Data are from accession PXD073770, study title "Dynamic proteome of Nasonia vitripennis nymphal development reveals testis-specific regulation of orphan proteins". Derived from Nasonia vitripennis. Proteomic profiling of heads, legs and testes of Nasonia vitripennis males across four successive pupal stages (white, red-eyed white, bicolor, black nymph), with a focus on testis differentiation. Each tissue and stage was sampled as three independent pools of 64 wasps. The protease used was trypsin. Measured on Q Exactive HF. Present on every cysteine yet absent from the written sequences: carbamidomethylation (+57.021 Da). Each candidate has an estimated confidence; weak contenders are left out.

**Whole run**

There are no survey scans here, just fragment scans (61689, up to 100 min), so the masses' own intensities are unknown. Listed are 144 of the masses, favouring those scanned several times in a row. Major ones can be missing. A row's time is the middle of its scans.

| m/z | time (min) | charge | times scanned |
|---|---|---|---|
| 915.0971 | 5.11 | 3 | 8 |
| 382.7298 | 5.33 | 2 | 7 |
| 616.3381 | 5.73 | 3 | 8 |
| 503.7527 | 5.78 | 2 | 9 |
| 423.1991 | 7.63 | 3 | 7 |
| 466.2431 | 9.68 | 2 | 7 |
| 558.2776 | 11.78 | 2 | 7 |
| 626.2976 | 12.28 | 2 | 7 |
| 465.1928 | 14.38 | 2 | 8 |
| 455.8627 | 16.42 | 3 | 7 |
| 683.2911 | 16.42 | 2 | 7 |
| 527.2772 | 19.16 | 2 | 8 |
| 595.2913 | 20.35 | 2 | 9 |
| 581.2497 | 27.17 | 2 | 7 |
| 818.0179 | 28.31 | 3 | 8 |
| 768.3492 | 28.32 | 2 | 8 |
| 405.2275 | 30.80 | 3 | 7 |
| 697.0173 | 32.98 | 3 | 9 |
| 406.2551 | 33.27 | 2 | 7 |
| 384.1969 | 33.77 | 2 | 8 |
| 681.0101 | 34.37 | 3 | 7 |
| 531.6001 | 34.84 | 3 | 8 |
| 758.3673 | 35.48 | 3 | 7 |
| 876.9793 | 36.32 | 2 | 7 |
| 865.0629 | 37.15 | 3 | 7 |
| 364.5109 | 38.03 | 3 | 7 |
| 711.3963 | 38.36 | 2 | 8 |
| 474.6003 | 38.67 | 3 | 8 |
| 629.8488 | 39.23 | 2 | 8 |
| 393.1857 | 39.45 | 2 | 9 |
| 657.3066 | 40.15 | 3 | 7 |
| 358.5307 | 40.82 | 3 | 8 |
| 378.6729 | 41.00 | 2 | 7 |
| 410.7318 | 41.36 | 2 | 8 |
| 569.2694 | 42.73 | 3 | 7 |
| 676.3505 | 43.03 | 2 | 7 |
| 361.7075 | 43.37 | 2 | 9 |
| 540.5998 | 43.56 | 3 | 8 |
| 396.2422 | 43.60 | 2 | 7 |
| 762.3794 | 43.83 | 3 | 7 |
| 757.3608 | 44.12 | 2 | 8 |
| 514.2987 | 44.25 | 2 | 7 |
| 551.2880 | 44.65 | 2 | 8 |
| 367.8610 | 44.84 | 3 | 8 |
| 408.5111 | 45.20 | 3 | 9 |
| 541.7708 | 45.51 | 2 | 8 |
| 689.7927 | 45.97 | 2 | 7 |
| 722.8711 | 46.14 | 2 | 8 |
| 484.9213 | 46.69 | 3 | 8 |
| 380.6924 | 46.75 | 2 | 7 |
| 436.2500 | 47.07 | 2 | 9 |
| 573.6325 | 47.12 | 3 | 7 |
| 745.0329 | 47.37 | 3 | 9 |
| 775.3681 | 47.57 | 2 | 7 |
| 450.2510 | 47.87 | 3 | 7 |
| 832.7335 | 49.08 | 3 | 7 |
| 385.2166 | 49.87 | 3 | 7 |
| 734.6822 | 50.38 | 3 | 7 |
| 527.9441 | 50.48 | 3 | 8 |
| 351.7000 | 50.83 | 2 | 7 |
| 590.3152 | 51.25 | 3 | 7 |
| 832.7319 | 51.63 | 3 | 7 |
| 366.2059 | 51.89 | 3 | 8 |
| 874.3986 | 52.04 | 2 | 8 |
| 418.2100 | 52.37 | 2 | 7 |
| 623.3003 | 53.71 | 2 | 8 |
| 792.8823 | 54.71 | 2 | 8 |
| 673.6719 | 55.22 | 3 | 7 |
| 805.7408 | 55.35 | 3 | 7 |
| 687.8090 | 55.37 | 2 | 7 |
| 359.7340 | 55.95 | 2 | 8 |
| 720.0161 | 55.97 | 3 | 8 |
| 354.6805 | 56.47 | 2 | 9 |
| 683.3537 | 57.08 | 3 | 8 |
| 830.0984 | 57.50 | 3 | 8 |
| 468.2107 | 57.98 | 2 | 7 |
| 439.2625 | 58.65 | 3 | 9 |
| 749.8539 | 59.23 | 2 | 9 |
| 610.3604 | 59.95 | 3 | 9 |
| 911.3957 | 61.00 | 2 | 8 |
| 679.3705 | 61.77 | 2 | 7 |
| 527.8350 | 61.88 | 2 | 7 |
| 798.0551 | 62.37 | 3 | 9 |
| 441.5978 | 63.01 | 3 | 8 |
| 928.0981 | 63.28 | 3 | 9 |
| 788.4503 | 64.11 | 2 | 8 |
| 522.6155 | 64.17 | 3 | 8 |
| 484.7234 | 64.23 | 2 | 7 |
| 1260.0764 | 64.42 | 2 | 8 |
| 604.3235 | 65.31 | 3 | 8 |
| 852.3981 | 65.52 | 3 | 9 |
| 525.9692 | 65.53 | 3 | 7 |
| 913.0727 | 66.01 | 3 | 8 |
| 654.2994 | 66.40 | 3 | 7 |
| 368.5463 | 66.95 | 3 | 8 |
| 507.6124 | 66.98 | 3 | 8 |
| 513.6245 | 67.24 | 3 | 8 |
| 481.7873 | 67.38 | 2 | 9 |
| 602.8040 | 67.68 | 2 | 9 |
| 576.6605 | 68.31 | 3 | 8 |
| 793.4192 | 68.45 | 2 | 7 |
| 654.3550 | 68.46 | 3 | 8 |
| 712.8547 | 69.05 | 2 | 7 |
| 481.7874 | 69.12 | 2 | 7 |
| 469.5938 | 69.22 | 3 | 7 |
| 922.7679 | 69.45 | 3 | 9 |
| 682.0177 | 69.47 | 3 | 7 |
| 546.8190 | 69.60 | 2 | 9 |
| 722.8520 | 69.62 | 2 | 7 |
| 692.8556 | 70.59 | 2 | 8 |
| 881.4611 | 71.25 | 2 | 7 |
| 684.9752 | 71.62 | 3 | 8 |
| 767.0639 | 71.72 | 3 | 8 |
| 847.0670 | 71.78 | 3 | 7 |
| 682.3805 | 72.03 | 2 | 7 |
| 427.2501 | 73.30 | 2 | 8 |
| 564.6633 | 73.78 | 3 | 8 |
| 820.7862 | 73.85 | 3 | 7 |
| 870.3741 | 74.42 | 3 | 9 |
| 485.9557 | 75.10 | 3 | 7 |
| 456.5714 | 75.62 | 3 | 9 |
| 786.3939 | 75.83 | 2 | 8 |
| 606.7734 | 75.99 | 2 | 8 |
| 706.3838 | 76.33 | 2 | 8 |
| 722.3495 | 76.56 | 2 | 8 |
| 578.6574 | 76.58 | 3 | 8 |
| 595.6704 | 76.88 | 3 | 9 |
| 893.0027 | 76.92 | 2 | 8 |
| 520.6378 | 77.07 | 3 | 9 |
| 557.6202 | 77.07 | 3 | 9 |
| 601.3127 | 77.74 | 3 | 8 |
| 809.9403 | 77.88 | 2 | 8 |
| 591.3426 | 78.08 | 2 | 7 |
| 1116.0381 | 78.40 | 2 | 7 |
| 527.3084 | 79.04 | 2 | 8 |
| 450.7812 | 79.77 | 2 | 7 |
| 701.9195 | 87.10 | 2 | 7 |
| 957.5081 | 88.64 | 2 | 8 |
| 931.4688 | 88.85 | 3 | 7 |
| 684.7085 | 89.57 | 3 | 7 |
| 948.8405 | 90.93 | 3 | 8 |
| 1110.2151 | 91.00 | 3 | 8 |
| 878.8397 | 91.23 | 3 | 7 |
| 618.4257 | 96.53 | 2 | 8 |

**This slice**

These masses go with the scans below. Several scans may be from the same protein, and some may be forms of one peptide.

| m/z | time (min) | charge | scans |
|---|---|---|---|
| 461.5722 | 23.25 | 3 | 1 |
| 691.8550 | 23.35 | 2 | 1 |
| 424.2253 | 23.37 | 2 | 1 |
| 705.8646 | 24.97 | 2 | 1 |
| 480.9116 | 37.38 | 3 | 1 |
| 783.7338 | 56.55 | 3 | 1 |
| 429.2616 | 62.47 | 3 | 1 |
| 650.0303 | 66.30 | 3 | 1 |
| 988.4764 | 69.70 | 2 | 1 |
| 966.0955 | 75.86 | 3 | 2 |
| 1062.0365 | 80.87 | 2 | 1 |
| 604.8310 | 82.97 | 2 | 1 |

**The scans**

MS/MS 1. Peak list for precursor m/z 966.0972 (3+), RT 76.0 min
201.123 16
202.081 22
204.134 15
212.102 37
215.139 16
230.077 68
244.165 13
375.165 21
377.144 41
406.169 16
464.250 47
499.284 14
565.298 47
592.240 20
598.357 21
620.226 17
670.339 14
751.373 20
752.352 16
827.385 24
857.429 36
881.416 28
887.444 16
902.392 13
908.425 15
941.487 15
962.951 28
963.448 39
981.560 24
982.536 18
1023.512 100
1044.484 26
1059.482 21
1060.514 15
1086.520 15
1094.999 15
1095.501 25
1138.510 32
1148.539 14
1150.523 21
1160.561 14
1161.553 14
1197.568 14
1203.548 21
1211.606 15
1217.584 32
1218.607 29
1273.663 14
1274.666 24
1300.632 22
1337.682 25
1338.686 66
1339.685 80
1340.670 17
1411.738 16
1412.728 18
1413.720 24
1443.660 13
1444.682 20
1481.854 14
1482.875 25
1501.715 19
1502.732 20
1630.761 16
Match: no reliable match

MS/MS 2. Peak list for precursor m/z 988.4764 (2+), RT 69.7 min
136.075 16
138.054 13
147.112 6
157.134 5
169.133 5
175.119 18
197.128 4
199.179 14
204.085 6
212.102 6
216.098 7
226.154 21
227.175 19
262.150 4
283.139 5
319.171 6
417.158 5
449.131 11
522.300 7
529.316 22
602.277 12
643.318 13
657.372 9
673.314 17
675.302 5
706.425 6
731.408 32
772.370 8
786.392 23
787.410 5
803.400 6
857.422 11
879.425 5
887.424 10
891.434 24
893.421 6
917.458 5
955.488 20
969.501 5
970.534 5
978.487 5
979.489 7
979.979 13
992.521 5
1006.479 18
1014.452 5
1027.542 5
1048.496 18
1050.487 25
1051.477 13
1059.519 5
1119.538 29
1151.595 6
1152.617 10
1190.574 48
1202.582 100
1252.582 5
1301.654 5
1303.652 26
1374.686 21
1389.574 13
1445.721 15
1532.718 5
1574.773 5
Match: LLMSDDVPVDCPPQVYK
ID confidence: probable
Alternatives: none
Source protein: Neurochondrin-like protein (103316962, A0A7M7M241)
Annotated peaks: 147.112: y1, 731.408: y6, 891.434: y7, 1202.582: y10, 1301.654: y11, 227.175: b2, 675.302: b6, 199.179: a2, 417.158: int SDDV, 449.131: int MSDD, 136.075: immonium Y

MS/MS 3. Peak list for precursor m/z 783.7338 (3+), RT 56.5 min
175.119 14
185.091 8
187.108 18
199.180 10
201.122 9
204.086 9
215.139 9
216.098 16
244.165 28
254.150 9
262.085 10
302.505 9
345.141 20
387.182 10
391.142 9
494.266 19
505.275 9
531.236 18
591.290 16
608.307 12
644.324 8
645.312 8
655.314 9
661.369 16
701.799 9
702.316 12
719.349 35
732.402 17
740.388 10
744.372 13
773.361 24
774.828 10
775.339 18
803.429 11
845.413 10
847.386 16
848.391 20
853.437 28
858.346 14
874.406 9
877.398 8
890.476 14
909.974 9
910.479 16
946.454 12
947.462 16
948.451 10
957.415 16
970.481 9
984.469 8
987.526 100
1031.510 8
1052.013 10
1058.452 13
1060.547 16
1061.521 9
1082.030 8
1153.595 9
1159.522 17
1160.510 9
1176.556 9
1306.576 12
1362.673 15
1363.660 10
Match: SVTNEIPEHNLQPSAAGVFNPK
ID confidence: confident
Alternatives: none
Source protein: Transmembrane protein 268 (A0A7M7Q1W3)
Annotated peaks: 244.165: y2, 505.275: y4, 661.369: y6, 732.402: y7, 803.429: y8, 890.476: y9, 987.526: y10, 494.266: y10(2+), 740.388: y14(2+), 853.437: y16(2+), 909.974: y17(2+), 1031.510: y19(2+), 1082.030: y20(2+), 187.108: b2, 531.236: b5, 644.324: b6, 1362.673: b12, 345.141: int TNE, 591.290: int PEHNL, 719.349: int PEHNLQ, 910.479: y17(2+) isotope

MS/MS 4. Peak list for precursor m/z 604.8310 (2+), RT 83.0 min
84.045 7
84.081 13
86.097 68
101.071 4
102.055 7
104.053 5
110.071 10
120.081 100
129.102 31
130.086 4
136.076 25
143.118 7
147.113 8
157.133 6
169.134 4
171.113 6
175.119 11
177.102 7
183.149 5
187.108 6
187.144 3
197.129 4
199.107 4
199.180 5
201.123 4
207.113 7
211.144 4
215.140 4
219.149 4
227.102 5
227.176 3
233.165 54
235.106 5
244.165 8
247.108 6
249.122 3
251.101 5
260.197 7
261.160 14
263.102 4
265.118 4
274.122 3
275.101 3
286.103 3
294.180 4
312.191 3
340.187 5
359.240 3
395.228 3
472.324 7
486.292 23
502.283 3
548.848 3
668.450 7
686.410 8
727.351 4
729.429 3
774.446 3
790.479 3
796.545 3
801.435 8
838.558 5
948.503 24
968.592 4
Match: FIFDSLPELK
ID confidence: confident
Alternatives: none
Source protein: Neurochondrin-like protein (103316962, A0A7M7M241)
Annotated peaks: 147.113: y1, 260.197: y2, 486.292: y4, 686.410: y6, 801.435: y7, 948.503: y8, 261.160: b2, 129.102: y1-18, 130.086: y1-17, 233.165: a2, 183.149: int LP-28, 199.107: int PE-28, 201.123: int SL, 211.144: int LP, 227.102: int PE, 235.106: int FD-28, 263.102: int FD, 340.187: int LPE, 84.045: immonium E-18, 84.081: immonium K-17, 86.097: immonium L/I, 102.055: immonium E, 120.081: immonium F

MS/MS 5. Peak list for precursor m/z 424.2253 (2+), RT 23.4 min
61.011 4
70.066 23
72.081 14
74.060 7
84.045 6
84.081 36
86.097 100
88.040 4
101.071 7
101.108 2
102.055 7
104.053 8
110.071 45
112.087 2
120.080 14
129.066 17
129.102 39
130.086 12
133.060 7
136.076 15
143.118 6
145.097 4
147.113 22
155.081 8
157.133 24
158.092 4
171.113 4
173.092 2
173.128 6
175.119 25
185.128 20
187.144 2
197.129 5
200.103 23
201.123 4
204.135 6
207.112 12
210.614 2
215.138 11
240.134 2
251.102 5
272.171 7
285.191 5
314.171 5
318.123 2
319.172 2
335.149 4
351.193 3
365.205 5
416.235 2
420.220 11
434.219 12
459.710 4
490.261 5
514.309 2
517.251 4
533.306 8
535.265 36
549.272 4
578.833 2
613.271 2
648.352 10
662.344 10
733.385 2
Match: AGALTVCR
ID confidence: confident
Alternatives: none
Source protein: Neurochondrin-like protein (103316962, A0A7M7M241)
Annotated peaks: 175.119: y1, 335.149: y2, 434.219: y3, 535.265: y4, 648.352: y5, 129.066: b2, 200.103: b3, 158.092: y1-17, 318.123: y2-17, 517.251: y4-18, 351.193: y6-18(2+), 101.071: a2, 72.081: immonium V, 74.060: immonium T, 86.097: immonium L/I, 112.087: immonium R-17

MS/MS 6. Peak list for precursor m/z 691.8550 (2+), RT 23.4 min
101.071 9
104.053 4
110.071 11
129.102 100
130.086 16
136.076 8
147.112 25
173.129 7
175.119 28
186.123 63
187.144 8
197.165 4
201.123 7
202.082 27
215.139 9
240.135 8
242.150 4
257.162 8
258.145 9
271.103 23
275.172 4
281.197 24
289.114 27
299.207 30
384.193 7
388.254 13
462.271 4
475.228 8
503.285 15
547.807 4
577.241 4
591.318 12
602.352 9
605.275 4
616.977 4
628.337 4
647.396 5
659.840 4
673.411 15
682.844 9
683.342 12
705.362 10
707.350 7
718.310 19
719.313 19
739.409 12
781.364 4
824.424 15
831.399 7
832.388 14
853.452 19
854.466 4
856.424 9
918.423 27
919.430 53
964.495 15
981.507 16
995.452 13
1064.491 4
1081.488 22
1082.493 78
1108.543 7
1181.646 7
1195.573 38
Match: SNSIQNHVDLQK
ID confidence: confident
Alternatives: none
Source protein: Hydroxymethylglutaryl-CoA synthase (100116401, A0A7M7HBR4)
Annotated peaks: 147.112: y1, 275.172: y2, 388.254: y3, 503.285: y4, 602.352: y5, 739.409: y6, 853.452: y7, 981.507: y8, 547.807: y9(2+), 1181.646: y10, 591.318: y10(2+), 202.082: b2, 289.114: b3, 781.364: b7, 995.452: b9, 1108.543: b10, 129.102: y1-18, 130.086: y1-17, 257.162: y2-18, 258.145: y2-17, 964.495: y8-17, 271.103: b3-18, 384.193: b4-18, 682.844: precursor-18(2+), 683.342: precursor-17(2+), 101.071: immonium Q, 110.071: immonium H
Another precursor seems to contribute: GKIYSINEGNER, charge 2, m/z 690.35; its peaks: 175.119: y1, 186.123: b2, 299.207: b3, 462.271: b4, 475.228: y4, 718.310: y6, 831.399: y7, 918.423: y8, 1081.488: y9

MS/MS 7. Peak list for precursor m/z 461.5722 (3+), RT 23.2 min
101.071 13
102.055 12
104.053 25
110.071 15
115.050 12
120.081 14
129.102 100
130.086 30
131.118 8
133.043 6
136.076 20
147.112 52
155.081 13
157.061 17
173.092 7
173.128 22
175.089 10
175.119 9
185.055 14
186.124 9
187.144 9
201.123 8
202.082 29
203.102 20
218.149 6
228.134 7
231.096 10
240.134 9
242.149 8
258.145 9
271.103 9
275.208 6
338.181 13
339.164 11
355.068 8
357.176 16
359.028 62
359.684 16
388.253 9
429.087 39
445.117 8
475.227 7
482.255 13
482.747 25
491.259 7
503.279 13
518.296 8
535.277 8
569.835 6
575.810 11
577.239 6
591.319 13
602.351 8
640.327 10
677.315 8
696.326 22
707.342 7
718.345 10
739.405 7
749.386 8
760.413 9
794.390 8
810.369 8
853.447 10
The same neutral mass as scan 6, at another charge and at about the same time. The peaks in common include that scan's b2, y1, y3, y4, y5, y6, y7 and y10(2+).
Match: SNSIQNHVDLQK
ID confidence: confident
Alternatives: none
Source protein: Hydroxymethylglutaryl-CoA synthase (100116401, A0A7M7HBR4)
Annotated peaks: 147.112: y1, 388.253: y3, 503.279: y4, 602.351: y5, 739.405: y6, 853.447: y7, 491.259: y8(2+), 591.319: y10(2+), 202.082: b2, 129.102: y1-18, 130.086: y1-17, 258.145: y2-17, 482.255: y8-18(2+), 482.747: y8-17(2+), 185.055: b2-17, 271.103: b3-18, 357.176: int DLQ, 101.071: immonium Q, 110.071: immonium H

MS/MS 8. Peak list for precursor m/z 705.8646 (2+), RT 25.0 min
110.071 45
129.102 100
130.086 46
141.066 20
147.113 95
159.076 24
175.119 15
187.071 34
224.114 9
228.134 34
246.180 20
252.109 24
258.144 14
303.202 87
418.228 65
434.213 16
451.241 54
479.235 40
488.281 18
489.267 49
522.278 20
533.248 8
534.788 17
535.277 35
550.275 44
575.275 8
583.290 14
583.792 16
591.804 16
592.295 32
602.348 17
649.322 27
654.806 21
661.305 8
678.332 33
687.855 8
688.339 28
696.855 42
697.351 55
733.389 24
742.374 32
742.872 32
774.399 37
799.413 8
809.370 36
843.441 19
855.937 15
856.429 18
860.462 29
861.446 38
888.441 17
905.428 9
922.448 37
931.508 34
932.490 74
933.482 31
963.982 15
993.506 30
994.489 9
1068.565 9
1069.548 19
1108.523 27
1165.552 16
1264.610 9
Match: LNNHAQMIANGVK at M+1
ID confidence: probable
Alternatives: none
Source protein: Apolipophorins (100120378, A0A7M7G5E8)
Annotated peaks: 147.113: y1, 246.180: y2, 303.202: y3, 488.281: y5, 860.462: y8, 931.508: y9, 1068.565: y10, 534.788: y10(2+), 591.804: y11(2+), 228.134: b2, 479.235: b4, 550.275: b5, 678.332: b6, 809.370: b7, 922.448: b8, 129.102: y1-18, 130.086: y1-17, 843.441: y8-17, 583.290: y11-17(2+), 533.248: b5-17, 661.305: b6-17, 905.428: b8-17, 451.241: a4, 522.278: a5, 696.855: precursor-17(2+), 224.114: int NH-28, 252.109: int NH, 110.071: immonium H, 583.792: y11-17(2+) isotope, 697.351: precursor-17(2+) isotope

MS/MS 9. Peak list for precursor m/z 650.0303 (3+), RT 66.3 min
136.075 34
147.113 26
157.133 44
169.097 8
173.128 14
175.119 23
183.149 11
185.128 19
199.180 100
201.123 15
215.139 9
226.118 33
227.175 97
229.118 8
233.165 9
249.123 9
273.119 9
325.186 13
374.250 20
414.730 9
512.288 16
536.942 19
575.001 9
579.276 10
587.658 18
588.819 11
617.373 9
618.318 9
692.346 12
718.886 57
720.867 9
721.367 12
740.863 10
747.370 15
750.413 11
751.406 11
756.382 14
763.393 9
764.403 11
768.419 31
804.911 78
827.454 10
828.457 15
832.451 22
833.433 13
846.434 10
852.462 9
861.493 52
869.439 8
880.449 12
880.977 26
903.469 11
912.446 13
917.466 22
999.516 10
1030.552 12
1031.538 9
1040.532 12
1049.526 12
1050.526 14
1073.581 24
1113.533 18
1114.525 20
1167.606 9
Match: LLLPALCHLAVEEDARK
ID confidence: confident
Alternatives: none
Source protein: Neurochondrin-like protein (103316962, A0A7M7M241)
Annotated peaks: 147.113: y1, 374.250: y3, 618.318: y5, 747.370: y6, 846.434: y7, 917.466: y8, 1030.552: y9, 1167.606: y10, 720.867: y12(2+), 756.382: y13(2+), 804.911: y14(2+), 536.942: y14(3+), 227.175: b2, 199.180: a2, 721.367: y12(2+) isotope

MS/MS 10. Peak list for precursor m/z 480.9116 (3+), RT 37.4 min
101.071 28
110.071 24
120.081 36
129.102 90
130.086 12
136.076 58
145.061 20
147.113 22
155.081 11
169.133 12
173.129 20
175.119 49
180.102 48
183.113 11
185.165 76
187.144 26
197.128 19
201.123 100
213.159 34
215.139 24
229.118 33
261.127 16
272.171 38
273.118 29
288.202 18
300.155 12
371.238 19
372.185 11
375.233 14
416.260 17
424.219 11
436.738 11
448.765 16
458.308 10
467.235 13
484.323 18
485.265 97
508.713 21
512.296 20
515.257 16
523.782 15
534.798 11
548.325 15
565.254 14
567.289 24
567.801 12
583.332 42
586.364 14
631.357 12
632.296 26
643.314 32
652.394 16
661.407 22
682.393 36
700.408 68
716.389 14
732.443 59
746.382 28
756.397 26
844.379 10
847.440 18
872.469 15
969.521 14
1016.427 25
Match: VIVIGDACSHVDR
ID confidence: probable
Alternatives: none
Source protein: BDBT FKBP like N-terminal domain-containing protein (100123656, A0A7M7LNY9)
Annotated peaks: 175.119: y1, 844.379: y7, 1016.427: y9, 508.713: y9(2+), 565.254: y10(2+), 213.159: b2, 273.118: y2-17, 372.185: y3-17, 567.289: b11-18(2+), 185.165: a2, 110.071: immonium H

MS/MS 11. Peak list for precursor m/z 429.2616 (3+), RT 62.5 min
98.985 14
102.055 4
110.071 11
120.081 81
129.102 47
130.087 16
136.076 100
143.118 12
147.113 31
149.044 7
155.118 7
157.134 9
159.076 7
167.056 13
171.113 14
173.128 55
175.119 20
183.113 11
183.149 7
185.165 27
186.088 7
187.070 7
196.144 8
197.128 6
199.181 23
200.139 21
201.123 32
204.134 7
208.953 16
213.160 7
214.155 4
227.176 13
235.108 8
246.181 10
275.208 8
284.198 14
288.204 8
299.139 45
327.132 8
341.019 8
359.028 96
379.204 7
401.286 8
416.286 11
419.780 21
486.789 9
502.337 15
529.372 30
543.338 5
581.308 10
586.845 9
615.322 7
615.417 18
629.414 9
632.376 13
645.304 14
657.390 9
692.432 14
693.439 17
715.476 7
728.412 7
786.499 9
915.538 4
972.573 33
Match: ISIGEAVELVKK
ID confidence: confident
Alternatives: none
Source protein: NIF3-like protein 1 (100119325, A0A7M7G852)
Annotated peaks: 147.113: y1, 275.208: y2, 715.476: y6, 786.499: y7, 915.538: y8, 972.573: y9, 486.789: y9(2+), 543.338: y10(2+), 586.845: y11(2+), 201.123: b2, 129.102: y1-18, 130.087: y1-17, 183.113: b2-18, 173.128: a2, 102.055: immonium E

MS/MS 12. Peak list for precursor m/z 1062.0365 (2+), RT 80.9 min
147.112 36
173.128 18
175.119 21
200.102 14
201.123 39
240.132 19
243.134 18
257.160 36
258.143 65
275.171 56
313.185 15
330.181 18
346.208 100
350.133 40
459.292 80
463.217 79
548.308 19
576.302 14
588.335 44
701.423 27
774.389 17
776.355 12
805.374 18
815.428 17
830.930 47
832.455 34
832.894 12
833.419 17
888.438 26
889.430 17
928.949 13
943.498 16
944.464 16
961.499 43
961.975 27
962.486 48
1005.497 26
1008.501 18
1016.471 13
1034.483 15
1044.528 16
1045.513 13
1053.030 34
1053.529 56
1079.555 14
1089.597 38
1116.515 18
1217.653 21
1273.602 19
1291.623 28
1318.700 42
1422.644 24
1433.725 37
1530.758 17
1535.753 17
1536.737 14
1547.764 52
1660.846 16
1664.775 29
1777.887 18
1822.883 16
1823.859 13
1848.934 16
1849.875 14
Match: no confident match

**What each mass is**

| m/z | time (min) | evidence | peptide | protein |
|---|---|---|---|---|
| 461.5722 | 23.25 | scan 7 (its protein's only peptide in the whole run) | SNSIQNHVDLQK | Hydroxymethylglutaryl-CoA synthase (A0A7M7HBR4) (rests on one peptide) |
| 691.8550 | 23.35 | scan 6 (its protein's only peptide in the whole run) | SNSIQNHVDLQK | Hydroxymethylglutaryl-CoA synthase (A0A7M7HBR4) (rests on one peptide) |
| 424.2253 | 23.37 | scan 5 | AGALTVCR | Neurochondrin-like protein (A0A7M7M241) |
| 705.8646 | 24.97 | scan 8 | LNNHAQMIANGVK at M+1 | Apolipophorins (A0A7M7G5E8) |
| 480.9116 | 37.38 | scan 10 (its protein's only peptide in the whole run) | VIVIGDACSHVDR | BDBT FKBP like N-terminal domain-containing protein (A0A7M7LNY9) (rests on one peptide) |
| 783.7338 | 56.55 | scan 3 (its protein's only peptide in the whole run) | SVTNEIPEHNLQPSAAGVFNPK | Transmembrane protein 268 (A0A7M7Q1W3) (rests on one peptide) |
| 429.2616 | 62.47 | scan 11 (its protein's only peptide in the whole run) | ISIGEAVELVKK | NIF3-like protein 1 (A0A7M7G852) (rests on one peptide) |
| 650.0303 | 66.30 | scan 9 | LLLPALCHLAVEEDARK | Neurochondrin-like protein (A0A7M7M241) |
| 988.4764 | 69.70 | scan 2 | LLMSDDVPVDCPPQVYK | Neurochondrin-like protein (A0A7M7M241) |
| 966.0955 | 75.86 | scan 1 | unknown | - |
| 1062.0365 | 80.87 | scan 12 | unknown | - |
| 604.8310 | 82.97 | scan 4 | FIFDSLPELK | Neurochondrin-like protein (A0A7M7M241) |

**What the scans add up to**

- Scans 2, 4, 5 and 9: 4 peptides of Neurochondrin-like protein (103316962, A0A7M7M241). These scans cover residues 65-81, 464-480, 570-579 and 727-734 of its 748 residues.